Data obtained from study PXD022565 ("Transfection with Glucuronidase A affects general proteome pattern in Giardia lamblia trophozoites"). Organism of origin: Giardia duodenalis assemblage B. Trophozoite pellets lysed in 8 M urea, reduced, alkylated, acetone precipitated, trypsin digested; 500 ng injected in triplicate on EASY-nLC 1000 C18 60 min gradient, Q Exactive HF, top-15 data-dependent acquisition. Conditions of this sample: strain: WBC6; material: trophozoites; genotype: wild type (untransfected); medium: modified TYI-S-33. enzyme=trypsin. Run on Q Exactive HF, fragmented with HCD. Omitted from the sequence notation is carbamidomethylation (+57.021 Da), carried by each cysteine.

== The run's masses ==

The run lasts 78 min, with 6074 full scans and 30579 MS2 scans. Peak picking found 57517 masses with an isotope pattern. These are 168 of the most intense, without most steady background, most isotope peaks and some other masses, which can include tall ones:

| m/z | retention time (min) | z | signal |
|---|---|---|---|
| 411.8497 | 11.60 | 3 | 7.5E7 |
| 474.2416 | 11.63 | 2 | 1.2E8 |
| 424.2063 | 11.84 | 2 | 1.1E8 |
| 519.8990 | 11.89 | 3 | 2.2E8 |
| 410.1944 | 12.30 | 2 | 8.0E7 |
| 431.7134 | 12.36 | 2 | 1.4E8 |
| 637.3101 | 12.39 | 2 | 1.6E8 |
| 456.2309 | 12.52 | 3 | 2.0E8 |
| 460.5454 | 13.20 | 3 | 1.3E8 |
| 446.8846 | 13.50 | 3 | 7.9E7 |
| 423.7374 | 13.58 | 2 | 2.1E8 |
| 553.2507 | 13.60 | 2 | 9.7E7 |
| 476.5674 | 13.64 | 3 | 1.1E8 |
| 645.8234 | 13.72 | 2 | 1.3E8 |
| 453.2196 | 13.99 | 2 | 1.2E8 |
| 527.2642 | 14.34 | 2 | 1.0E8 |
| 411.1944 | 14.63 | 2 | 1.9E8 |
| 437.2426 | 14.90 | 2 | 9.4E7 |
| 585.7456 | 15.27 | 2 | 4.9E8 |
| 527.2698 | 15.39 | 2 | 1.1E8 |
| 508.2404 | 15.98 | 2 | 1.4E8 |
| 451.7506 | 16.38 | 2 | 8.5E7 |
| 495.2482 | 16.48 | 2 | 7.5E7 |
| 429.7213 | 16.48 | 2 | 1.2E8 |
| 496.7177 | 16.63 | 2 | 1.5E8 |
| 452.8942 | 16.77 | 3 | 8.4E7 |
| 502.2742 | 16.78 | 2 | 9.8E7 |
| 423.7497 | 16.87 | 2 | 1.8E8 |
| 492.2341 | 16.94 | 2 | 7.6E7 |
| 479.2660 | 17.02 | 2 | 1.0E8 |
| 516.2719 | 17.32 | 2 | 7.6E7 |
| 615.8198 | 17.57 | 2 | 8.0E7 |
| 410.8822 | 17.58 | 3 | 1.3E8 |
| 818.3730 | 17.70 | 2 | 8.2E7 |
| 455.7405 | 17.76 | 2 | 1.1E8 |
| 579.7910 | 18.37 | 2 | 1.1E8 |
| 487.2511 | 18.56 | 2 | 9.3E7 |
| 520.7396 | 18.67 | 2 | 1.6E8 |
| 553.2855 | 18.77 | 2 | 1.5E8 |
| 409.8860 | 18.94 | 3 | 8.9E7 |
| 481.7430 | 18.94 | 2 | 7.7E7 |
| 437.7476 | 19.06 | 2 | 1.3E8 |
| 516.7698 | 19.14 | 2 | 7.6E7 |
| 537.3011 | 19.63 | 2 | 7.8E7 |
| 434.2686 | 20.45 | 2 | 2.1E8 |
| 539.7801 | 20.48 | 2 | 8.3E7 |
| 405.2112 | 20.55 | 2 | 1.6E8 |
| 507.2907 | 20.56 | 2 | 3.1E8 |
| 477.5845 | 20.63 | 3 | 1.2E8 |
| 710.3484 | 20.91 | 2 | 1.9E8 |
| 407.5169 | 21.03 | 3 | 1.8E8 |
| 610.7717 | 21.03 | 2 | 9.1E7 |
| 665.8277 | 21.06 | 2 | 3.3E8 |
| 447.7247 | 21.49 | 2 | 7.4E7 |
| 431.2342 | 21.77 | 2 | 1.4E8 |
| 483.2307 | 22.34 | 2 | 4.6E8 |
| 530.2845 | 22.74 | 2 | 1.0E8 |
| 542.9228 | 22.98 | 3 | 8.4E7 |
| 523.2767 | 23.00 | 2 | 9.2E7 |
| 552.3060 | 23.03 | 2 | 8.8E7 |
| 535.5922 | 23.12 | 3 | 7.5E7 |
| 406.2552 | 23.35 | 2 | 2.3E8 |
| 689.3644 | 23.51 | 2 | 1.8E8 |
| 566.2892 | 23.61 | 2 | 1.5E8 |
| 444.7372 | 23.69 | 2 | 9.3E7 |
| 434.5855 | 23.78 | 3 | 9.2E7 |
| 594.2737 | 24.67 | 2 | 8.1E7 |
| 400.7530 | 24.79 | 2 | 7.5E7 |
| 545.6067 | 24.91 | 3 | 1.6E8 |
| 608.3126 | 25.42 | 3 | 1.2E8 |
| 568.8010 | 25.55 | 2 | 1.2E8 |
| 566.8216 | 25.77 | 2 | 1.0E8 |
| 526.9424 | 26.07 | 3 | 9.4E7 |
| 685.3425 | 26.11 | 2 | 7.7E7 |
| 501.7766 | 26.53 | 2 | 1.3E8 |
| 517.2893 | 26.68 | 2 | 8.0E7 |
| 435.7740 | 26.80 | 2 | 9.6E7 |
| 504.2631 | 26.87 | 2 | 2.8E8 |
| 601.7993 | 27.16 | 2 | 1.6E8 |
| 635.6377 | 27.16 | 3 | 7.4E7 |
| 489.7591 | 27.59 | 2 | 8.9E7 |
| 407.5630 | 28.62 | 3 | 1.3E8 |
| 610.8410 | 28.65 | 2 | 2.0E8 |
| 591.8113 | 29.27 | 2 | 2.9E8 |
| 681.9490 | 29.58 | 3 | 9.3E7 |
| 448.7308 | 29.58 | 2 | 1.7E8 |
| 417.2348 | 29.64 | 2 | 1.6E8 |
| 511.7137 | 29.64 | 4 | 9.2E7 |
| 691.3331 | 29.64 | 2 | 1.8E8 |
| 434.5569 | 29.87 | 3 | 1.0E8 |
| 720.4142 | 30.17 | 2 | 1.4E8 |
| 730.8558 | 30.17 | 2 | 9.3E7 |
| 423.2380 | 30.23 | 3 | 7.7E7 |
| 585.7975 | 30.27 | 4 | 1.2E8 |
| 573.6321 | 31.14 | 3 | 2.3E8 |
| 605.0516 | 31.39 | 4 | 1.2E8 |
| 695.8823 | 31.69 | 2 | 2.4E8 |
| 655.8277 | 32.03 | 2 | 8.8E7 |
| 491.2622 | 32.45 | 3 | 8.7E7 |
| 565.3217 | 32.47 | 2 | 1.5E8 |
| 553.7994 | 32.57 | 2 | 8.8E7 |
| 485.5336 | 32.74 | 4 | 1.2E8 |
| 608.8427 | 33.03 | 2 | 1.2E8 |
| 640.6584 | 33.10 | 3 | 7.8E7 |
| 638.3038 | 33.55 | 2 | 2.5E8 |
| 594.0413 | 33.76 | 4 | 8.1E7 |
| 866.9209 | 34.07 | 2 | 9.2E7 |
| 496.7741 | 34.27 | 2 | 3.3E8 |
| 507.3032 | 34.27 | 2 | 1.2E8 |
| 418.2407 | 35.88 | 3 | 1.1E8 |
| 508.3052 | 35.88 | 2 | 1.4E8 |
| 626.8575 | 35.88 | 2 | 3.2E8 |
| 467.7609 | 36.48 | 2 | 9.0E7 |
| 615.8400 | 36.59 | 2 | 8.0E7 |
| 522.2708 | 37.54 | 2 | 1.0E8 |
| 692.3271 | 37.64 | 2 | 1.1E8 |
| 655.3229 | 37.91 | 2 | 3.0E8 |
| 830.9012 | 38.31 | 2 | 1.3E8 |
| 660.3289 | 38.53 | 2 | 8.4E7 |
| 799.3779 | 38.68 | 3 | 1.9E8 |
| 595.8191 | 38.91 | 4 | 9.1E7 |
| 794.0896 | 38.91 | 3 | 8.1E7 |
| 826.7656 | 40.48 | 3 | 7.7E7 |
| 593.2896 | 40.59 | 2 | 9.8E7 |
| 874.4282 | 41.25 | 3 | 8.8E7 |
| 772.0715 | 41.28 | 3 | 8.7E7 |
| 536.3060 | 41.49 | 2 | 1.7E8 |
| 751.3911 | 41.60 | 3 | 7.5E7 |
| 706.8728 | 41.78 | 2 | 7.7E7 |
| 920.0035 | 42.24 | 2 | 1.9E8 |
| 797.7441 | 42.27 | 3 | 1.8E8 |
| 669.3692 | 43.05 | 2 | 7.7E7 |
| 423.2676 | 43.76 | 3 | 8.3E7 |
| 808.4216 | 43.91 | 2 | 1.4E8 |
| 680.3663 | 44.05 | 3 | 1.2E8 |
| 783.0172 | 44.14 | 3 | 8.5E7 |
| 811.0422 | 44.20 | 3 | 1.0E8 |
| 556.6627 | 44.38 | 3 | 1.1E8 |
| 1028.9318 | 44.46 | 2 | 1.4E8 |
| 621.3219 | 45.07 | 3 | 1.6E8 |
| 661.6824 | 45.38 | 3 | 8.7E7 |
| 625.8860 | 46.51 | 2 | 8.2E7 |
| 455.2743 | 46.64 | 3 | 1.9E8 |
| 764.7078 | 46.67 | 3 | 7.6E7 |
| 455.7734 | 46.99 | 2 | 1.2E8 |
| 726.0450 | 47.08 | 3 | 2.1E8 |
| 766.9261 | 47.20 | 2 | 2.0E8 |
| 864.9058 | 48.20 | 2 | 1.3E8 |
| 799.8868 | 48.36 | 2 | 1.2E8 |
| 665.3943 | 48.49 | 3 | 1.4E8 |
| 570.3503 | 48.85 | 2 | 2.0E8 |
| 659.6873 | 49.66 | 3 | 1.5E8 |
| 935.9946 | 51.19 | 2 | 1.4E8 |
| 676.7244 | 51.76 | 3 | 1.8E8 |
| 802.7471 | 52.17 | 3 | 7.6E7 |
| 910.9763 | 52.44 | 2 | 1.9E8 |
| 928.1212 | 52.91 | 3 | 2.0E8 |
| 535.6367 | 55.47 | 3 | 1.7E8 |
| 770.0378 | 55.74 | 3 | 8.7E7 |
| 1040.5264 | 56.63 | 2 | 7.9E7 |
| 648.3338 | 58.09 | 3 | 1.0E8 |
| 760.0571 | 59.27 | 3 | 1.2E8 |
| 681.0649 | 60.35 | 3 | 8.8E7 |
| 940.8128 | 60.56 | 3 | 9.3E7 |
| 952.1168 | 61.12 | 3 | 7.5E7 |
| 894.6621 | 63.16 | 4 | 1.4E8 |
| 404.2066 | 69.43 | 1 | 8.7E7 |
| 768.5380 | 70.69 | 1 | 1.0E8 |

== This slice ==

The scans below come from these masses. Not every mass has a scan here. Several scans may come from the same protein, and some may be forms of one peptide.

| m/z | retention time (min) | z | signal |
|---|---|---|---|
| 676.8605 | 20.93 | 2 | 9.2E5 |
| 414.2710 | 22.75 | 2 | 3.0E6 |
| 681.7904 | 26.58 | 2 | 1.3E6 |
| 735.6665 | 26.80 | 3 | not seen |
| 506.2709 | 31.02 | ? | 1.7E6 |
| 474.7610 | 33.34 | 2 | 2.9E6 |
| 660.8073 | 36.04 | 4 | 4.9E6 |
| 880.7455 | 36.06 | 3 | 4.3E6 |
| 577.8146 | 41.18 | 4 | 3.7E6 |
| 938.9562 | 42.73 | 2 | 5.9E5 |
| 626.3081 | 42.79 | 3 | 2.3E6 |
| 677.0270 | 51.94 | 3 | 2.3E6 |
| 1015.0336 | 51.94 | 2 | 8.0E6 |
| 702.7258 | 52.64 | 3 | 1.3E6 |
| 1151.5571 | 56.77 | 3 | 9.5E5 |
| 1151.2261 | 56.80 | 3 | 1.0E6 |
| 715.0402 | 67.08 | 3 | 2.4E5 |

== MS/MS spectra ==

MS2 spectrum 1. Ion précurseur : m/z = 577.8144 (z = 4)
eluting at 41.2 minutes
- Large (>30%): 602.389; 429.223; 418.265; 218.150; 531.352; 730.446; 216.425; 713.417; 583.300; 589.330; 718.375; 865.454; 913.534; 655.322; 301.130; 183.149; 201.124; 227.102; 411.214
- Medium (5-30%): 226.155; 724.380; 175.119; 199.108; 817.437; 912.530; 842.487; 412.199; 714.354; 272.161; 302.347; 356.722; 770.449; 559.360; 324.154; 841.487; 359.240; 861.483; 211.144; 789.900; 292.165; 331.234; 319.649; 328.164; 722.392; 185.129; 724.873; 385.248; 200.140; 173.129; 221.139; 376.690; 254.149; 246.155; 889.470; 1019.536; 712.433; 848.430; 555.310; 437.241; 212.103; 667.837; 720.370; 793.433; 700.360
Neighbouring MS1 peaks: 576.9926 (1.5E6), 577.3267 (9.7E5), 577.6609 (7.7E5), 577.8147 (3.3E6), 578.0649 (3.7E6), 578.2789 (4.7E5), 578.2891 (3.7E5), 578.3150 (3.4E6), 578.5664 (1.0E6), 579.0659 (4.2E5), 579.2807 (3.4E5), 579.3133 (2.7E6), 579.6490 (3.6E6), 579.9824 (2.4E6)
Assigned peaks:
ion	m/z
internal-PL-CO	183.15
internal-AL	185.13
internal-PE-CO	199.11
y2-H2O	200.14
y2-NH3	201.12
internal-PL	211.14
y2	218.15
internal-PK	226.16
internal-PE	227.10
internal-ALS-H2O	254.15
internal-ALS	272.16
b2	292.17
internal-YH	301.13
b5-NH3++	319.65
internal-PEP	324.15
b5++	328.16
y3	331.23
y7-H2O++	356.72
b6++	376.69
b3-H2O	411.21
b3-NH3	412.20
y4	418.27
b3	429.22
internal-PEPL	437.24
y5	531.35
y6	602.39
b5	655.32
b11++	667.84
y7-H2O	712.43
y7-NH3	713.42
y13++	722.39
b12++	724.38
y7	730.45
b13++	789.90
b7-NH3	848.43
y8	861.48
b7	865.45
Proposed peptide: KYHPEPLPKEDLMQALSIAK
Assignment confidence: firm

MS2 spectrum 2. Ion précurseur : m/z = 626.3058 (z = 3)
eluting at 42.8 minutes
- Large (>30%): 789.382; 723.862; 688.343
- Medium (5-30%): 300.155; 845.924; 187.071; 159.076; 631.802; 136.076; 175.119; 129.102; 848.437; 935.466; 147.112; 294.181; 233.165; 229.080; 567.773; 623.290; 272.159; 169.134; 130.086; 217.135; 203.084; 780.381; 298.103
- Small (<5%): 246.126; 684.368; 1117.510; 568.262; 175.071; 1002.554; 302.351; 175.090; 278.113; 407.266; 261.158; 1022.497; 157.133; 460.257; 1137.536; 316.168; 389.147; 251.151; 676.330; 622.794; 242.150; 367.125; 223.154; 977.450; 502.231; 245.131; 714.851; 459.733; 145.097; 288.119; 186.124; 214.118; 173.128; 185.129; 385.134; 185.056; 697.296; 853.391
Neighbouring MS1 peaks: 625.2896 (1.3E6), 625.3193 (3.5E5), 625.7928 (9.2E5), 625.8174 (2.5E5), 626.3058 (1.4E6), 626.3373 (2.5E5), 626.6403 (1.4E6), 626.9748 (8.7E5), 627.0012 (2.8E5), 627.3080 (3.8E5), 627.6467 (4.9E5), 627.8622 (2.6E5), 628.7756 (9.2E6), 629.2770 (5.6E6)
Assigned peaks:
ion	m/z
internal-AI-CO	157.13
a2	159.08
internal-MA-CO	175.09
y1	175.12
internal-AI	185.13
b2	187.07
internal-MA	203.08
internal-IM-CO	217.14
internal-LQ	242.15
internal-IM	245.13
a3	272.16
b3	300.16
internal-AIM	316.17
y7++	459.73
y3	460.26
b5	502.23
y9++	567.77
y10-H2O++	622.79
y10-NH3++	623.29
y10++	631.80
y5	676.33
y11++	688.34
y12-H2O++	714.85
y12++	723.86
y13-H2O++	780.38
y13++	789.38
y14++	845.92
y9-NH3	1117.51
Proposed peptide: DAIMALQSELESERER
Assignment confidence: firm

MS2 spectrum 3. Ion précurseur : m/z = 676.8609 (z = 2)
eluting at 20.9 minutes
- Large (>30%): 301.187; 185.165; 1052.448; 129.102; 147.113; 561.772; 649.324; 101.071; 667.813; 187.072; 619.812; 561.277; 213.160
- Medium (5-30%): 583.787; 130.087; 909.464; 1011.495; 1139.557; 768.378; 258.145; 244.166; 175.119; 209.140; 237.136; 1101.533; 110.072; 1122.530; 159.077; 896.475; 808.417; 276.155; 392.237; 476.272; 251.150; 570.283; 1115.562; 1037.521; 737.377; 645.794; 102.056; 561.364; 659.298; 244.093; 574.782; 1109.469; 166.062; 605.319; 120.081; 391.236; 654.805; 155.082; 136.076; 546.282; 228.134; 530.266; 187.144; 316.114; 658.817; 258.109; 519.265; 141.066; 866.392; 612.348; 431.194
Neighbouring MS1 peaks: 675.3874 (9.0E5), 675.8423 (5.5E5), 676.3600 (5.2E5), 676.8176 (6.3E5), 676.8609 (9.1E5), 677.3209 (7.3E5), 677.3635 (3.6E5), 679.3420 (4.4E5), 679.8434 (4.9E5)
Assigned peaks:
ion	m/z
immonium Q	101.07
immonium E	102.06
y1-H2O	129.10
y1-NH3	130.09
immonium Y	136.08
y1	147.11
a2	185.17
b2	213.16
y2-H2O	258.15
y2	276.16
y4	476.27
b9-NH3++	530.27
y9-H2O++	561.28
y9-NH3++	561.77
y9++	570.28
y5	605.32
y10++	619.81
y6	768.38
y7	896.48
y8	1011.50
y9-NH3	1122.53
y9	1139.56
Proposed peptide: LVQDKYESLEK picked at isotope +1
Assignment confidence: firm

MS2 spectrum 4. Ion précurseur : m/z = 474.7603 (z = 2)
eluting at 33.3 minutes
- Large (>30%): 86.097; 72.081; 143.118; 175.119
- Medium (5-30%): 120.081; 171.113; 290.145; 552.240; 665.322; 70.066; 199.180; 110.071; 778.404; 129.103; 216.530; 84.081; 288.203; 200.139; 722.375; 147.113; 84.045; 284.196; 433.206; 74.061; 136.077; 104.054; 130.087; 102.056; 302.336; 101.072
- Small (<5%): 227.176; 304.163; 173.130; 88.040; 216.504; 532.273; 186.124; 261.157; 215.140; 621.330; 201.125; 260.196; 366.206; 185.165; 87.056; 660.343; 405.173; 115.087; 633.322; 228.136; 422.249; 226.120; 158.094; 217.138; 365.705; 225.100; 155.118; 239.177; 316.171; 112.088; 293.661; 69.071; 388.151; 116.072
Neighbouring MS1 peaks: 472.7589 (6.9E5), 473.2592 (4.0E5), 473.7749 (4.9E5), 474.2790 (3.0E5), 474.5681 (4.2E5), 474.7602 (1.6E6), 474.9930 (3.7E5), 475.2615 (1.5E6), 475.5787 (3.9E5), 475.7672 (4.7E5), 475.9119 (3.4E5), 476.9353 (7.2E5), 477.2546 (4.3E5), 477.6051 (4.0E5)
Assigned peaks:
ion	m/z
immonium V	72.08
immonium L/I	86.10
immonium D	88.04
immonium R-NH3	112.09
immonium F	120.08
a2	143.12
y1-NH3	158.09
b2	171.11
y1	175.12
internal-II-CO	199.18
internal-II	227.18
b3	284.20
y2	290.15
y3-NH3	388.15
y3	405.17
y4	552.24
y5	665.32
y6	778.40
Proposed peptide: AVIIFDDR
Assignment confidence: firm

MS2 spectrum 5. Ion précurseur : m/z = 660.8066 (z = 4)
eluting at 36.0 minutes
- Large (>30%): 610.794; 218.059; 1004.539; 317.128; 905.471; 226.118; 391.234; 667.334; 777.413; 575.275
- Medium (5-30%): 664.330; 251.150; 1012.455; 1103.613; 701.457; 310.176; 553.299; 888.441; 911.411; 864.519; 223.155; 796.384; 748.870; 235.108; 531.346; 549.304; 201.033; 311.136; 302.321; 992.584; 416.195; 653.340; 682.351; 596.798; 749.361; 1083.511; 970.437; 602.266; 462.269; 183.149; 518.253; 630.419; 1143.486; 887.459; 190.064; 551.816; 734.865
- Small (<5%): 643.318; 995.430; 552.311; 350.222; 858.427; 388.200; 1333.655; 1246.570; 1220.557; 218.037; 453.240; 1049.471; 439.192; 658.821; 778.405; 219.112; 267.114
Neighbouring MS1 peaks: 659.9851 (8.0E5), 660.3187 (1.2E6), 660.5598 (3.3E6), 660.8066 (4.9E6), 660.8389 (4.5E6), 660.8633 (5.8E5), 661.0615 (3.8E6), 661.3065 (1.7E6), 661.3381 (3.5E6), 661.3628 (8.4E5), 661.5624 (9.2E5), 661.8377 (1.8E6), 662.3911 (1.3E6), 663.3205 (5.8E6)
Assigned peaks:
ion	m/z
a2	223.16
internal-FS	235.11
b2	251.15
y2	310.18
b3	350.22
y3-H2O	391.23
b9++	518.25
y5	553.30
b10++	575.28
b11++	610.79
b12-NH3++	658.82
y6-H2O	664.33
b12++	667.33
y6	682.35
b13++	748.87
y7	796.38
b8-H2O	888.44
y8	911.41
b17-H2O++	970.44
y9-NH3	995.43
y9	1012.46
y10	1143.49
b12	1333.66
Proposed peptide: HLVANFSHENALYMTDNEGSVYK picked at isotope +1
Assignment confidence: good

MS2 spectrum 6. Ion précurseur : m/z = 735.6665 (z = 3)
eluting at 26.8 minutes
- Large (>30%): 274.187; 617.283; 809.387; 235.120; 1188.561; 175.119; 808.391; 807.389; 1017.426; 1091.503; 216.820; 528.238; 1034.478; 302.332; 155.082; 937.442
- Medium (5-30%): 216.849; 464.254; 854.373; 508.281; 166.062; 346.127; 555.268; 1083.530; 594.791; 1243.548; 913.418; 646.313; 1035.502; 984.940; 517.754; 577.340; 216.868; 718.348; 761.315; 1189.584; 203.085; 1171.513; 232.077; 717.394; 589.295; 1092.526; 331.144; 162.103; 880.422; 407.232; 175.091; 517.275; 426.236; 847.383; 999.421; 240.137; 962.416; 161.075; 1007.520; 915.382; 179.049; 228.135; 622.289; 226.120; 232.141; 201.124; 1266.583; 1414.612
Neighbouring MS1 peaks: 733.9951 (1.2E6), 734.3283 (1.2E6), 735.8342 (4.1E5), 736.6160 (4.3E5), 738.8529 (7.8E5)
Assigned peaks:
ion	m/z
y1	175.12
internal-PGA	226.12
y2	274.19
y4	517.28
y9++	517.75
b5	528.24
y11++	594.79
y5	646.31
y6	809.39
b8	854.37
y7	880.42
y8	937.44
b9-H2O	999.42
b9	1017.43
y9	1034.48
y10	1091.50
b11	1171.51
y11	1188.56
Proposed peptide: TSTHTPDNYPGPGAYEQDVR
Assignment confidence: firm

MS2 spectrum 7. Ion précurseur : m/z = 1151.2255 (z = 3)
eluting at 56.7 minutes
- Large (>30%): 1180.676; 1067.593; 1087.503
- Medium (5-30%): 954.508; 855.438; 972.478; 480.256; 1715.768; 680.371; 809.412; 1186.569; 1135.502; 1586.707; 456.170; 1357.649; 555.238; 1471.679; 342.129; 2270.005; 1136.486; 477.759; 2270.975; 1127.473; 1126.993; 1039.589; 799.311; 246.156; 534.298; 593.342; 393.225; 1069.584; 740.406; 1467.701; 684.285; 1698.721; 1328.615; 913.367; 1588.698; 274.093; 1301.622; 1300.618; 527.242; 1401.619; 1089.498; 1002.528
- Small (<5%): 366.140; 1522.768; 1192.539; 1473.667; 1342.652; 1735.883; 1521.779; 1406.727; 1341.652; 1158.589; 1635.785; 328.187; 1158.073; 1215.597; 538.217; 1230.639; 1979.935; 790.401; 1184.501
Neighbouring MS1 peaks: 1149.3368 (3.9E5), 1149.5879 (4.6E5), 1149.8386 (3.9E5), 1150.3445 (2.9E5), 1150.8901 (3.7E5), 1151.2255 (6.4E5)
Assigned peaks:
ion	m/z
y2	246.16
internal-IDV	328.19
internal-PED	342.13
y3	393.23
internal-PEDN	456.17
b8++	477.76
y4	480.26
b9++	534.30
internal-PEDNV	555.24
y5	593.34
y6	680.37
internal-PEDNVE	684.29
b6	740.41
y7	809.41
b7	855.44
b8	954.51
y8	972.48
b9	1067.59
y9	1087.50
y20-NH3++	1126.99
y20++	1135.50
b10	1180.68
y10	1186.57
y11	1300.62
y11 isotope	1301.62
y12	1357.65
y26-H2O++	1467.70
y13	1471.68
b13	1521.78
y14	1586.71
y15-NH3	1698.72
y15	1715.77
y20	2270.01
Proposed peptide: MRLPEIDVLLPEDNVEDNGNVDYESLSFAR picked at isotope +2
Assignment confidence: good
Not ruled out: MRLPEIDVLLPEDN[Deamidated]VEDNGNVDYESLSFAR picked at isotope +1, speculative
Deamidation and a 13C precursor both add about 1 Da.

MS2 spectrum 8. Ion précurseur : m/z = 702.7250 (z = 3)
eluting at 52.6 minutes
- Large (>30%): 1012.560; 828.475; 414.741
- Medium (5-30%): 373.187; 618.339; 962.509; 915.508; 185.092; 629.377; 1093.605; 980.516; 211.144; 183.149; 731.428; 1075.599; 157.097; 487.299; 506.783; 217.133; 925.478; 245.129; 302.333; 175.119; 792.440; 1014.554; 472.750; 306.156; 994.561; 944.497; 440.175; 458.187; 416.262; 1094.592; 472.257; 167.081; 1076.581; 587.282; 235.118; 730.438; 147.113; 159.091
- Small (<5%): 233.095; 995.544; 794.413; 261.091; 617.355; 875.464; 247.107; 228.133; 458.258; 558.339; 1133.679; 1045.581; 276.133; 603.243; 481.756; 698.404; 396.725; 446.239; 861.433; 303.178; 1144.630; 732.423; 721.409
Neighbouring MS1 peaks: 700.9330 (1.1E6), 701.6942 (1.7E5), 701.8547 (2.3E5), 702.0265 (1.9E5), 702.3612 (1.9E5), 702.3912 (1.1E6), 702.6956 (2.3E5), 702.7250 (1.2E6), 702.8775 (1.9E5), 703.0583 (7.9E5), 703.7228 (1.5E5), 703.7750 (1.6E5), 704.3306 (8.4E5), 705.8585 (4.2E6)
Assigned peaks:
ion	m/z
internal-PS-CO	157.10
internal-PS-H2O	167.08
y1	175.12
internal-PL-CO	183.15
internal-PS	185.09
internal-PL	211.14
internal-PH	235.12
y2	303.18
b3	306.16
b7++	396.73
y7++	414.74
y3	416.26
y8++	458.26
b9-H2O++	481.76
y4	487.30
y9++	506.78
internal-PHPLL	558.34
y5	618.34
b6	629.38
y6	731.43
b7	792.44
y7	828.48
y8	915.51
b9-H2O	962.51
b9	980.52
y9	1012.56
b10-H2O	1075.60
b10	1093.61
Proposed peptide: APHPLLYTSLPSPLMALQR picked at isotope +1
Assignment confidence: firm

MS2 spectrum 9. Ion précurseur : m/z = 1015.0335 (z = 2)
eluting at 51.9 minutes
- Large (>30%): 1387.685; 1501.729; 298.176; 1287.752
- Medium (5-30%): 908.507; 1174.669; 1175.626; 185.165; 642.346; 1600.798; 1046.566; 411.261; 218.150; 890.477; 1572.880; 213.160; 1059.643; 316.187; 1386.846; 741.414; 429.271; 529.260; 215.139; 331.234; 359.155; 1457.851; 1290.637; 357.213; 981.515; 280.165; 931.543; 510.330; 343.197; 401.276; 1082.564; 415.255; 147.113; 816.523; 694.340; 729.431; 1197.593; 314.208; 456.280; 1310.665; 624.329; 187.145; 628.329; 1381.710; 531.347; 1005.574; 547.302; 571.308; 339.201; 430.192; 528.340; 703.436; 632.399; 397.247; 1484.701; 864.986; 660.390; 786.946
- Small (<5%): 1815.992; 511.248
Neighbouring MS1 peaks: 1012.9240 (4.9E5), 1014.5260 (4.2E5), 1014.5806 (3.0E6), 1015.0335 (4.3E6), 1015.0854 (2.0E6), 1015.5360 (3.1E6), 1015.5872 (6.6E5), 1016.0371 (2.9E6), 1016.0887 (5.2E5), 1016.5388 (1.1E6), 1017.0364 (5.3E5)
Assigned peaks:
ion	m/z
a2	187.15
b2	215.14
b3-H2O	298.18
internal-TLV	314.21
b3	316.19
a4	401.28
b4-H2O	411.26
internal-TTLV	415.26
b4	429.27
b5-H2O	510.33
b5	528.34
y5	547.30
y6	660.39
y8	890.48
y10	1046.57
y12	1290.64
y13	1387.69
y14-NH3	1484.70
y14	1501.73
y15	1600.80
Proposed peptide: LTTLVNPDEGVTELMVAAR
Assignment confidence: firm
Likely also present: VISGVDAVIDKDLATSLLAK, 2+, precursor 1014.58. Ions: y1 147.11, b2 213.16, y2 218.15, y3 331.23, b4 357.21, b5 456.28, y5 531.35, b6 571.31, y6 632.40, b7 642.35, y7 703.44, b8 741.41, y8 816.52, y9 931.54, y10 1059.64, y11 1174.67, y12 1287.75, y14 1457.85, y15 1572.88

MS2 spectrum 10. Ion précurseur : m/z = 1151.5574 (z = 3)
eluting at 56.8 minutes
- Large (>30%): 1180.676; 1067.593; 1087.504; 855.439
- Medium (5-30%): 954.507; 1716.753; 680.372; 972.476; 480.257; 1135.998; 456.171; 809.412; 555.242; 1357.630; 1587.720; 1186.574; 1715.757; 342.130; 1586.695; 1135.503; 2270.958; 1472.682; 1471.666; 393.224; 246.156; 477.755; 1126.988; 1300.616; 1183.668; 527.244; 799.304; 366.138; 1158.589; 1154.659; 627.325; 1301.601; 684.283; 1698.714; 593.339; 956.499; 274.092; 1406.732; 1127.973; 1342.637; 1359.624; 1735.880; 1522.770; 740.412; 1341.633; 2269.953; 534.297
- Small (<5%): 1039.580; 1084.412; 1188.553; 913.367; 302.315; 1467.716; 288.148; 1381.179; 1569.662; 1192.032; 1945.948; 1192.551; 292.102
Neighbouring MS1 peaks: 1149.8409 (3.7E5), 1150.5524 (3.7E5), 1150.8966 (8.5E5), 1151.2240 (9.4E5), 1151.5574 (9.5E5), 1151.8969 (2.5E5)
Assigned peaks:
ion	m/z
y2	246.16
b2	288.15
internal-PED	342.13
y3	393.22
internal-PEDN	456.17
b8++	477.76
y4	480.26
b9++	534.30
internal-PEDNV	555.24
y5	593.34
b5	627.33
y6	680.37
internal-PEDNVE	684.28
b6	740.41
y7	809.41
b7	855.44
b8	954.51
y8	972.48
b9	1067.59
y9	1087.50
y20-NH3++	1126.99
y20++	1135.50
y20++ isotope	1136.00
b10	1180.68
y10	1186.57
y21++	1192.03
y11	1300.62
y12	1357.63
y13	1471.67
y14-NH3	1569.66
y14	1586.70
y15-NH3	1698.71
y15	1715.76
y15 isotope	1716.75
y20	2269.95
y20 isotope	2270.96
Proposed peptide: MRLPEIDVLLPEDNVEDNGNVDYESLSFAR picked at isotope +3
Assignment confidence: good
Not ruled out: MRLPEIDVLLPEDN[Deamidated]VEDNGNVDYESLSFAR picked at isotope +2, speculative
Deamidation and a 13C precursor both add about 1 Da.

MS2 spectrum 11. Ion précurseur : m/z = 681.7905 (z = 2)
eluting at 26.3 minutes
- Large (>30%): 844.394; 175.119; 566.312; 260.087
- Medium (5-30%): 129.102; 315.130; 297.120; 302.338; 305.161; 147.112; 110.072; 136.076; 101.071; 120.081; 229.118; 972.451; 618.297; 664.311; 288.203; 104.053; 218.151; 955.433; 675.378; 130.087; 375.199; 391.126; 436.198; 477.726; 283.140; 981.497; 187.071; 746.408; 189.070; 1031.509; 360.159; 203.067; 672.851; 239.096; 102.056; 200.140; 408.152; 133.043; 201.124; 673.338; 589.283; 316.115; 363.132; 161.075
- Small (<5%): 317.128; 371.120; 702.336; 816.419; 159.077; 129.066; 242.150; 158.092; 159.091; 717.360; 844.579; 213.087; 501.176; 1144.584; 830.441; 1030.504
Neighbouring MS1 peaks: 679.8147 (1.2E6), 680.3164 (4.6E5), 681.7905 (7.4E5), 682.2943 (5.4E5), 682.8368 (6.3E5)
Assigned peaks:
ion	m/z
immonium Q	101.07
immonium E	102.06
immonium M	104.05
y1-NH3	158.09
immonium W	159.09
y1	175.12
b2	203.07
b3	260.09
internal-GMQ	317.13
a4	363.13
y3	375.20
b4	391.13
y8-H2O++	477.73
b5-H2O	501.18
y5	618.30
y7	844.39
y8-NH3	955.43
y8	972.45
Proposed peptide: SDGMQPEGWAER
Assignment confidence: firm

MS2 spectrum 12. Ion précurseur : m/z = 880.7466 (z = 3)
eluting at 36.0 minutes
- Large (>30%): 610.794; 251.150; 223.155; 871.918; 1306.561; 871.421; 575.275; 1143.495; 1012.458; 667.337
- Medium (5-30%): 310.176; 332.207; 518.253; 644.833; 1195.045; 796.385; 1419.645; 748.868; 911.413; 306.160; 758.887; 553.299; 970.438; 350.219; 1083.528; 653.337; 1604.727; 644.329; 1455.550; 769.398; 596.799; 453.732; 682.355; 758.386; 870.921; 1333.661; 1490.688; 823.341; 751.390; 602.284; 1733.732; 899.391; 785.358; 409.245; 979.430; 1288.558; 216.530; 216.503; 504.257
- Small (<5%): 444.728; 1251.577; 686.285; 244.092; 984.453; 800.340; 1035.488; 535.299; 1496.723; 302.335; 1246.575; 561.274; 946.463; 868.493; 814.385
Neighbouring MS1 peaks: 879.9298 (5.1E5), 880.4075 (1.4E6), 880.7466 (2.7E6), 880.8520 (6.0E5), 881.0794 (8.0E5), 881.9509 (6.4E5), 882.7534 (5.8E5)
Assigned peaks:
ion	m/z
a2	223.16
internal-EN	244.09
b2	251.15
y2	310.18
b3-H2O	332.21
b3	350.22
y3	409.25
b8-H2O++	444.73
b8++	453.73
b9++	518.25
b5	535.30
y5	553.30
b10++	575.28
b11-NH3++	602.28
b11++	610.79
b12++	667.34
b13++	748.87
b7-H2O	751.39
b7	769.40
y7	796.39
b14++	814.39
y8	911.41
b17-H2O++	970.44
y9	1012.46
y10	1143.50
y21++	1195.05
y22++	1251.58
y11-H2O	1288.56
y11	1306.56
b12	1333.66
y12	1419.65
y13	1490.69
b13	1496.72
y14	1604.73
Proposed peptide: HLVANFSHENALYMTDNEGSVYK picked at isotope +1
Assignment confidence: firm

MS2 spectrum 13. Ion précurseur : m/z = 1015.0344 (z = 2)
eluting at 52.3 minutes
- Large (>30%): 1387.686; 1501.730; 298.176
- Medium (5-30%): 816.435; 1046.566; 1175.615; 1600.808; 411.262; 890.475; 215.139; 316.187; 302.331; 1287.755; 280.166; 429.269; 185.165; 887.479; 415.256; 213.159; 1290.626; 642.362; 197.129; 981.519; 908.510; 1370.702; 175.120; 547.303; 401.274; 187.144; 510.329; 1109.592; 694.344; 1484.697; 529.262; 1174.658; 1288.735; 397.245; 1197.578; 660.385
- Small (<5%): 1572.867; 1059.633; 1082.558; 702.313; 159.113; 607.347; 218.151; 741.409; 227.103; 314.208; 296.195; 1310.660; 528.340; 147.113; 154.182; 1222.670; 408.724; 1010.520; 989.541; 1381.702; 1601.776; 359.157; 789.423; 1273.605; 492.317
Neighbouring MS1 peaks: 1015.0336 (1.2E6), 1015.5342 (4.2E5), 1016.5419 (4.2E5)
The same precursor as scan 9 and at about the same time. The peaks in common include scan 9's y5, y6, y8, y10, y12, y13, y14 and y15.
Assigned peaks:
ion	m/z
y1	175.12
internal-LV-CO	185.17
a2	187.14
b2-H2O	197.13
internal-LV	213.16
b2	215.14
internal-TLV-H2O	296.20
b3-H2O	298.18
internal-TLV	314.21
b3	316.19
a4	401.27
b4-H2O	411.26
internal-TTLV	415.26
b4	429.27
b5-H2O	510.33
b5	528.34
y5	547.30
y6	660.39
y13++	694.34
y7	789.42
y8	890.48
y9	989.54
y10	1046.57
y11	1175.62
y12-NH3	1273.61
y12	1290.63
y13	1387.69
y14-NH3	1484.70
y14	1501.73
y15	1600.81
Proposed peptide: LTTLVNPDEGVTELMVAAR
Assignment confidence: firm

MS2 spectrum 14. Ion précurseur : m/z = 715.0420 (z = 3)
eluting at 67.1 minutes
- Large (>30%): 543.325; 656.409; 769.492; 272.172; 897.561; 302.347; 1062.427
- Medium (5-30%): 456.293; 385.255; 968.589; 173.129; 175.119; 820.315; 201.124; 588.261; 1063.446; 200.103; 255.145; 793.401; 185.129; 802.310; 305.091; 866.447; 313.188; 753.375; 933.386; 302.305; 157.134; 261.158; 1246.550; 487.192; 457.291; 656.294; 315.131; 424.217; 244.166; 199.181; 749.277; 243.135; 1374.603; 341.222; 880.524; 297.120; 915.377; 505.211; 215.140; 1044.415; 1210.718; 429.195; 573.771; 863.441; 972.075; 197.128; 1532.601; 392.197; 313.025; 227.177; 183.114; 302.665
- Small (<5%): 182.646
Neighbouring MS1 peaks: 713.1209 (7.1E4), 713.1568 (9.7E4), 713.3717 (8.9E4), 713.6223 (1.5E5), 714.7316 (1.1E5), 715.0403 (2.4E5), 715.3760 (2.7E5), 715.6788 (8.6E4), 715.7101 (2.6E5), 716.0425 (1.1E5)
Assigned peaks:
ion	m/z
internal-AI-CO	157.13
internal-TV-CO	173.13
y1	175.12
internal-TV-H2O	183.11
internal-AI	185.13
internal-LI-CO	199.18
internal-AQ	200.10
internal-TV	201.12
internal-IE-CO	215.14
internal-LI	227.18
internal-IE	243.14
y2-NH3	255.15
y2	272.17
b3	305.09
internal-LAQ	313.19
y3	385.26
internal-EDAI	429.20
y4	456.29
b5-H2O	487.19
b5	505.21
y5	543.33
y6	656.41
b7	749.28
y7	769.49
b8-H2O	802.31
b8	820.32
y8-NH3	880.52
y8	897.56
y9	968.59
y11	1210.72
b12	1246.55
Proposed peptide: SGCTVEDAIELAQLISALPR
Assignment confidence: firm

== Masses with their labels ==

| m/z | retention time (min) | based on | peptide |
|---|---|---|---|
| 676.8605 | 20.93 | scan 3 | LVQDKYESLEK picked at isotope +1 |
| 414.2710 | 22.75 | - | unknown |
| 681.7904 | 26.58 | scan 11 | SDGMQPEGWAER |
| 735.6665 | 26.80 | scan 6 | TSTHTPDNYPGPGAYEQDVR |
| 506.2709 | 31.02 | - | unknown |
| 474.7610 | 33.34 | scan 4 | AVIIFDDR |
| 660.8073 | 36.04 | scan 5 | HLVANFSHENALYMTDNEGSVYK picked at isotope +1 |
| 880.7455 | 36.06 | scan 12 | HLVANFSHENALYMTDNEGSVYK picked at isotope +1 |
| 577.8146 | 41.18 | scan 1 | KYHPEPLPKEDLMQALSIAK |
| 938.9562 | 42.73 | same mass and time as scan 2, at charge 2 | DAIMALQSELESERER |
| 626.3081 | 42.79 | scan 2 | DAIMALQSELESERER |
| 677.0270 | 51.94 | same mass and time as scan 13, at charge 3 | LTTLVNPDEGVTELMVAAR |
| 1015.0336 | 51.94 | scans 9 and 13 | LTTLVNPDEGVTELMVAAR |
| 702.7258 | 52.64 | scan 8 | APHPLLYTSLPSPLMALQR picked at isotope +1 |
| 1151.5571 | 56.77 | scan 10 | MRLPEIDVLLPEDNVEDNGNVDYESLSFAR picked at isotope +3 |
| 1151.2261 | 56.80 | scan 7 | MRLPEIDVLLPEDNVEDNGNVDYESLSFAR picked at isotope +2 |
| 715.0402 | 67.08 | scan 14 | SGCTVEDAIELAQLISALPR |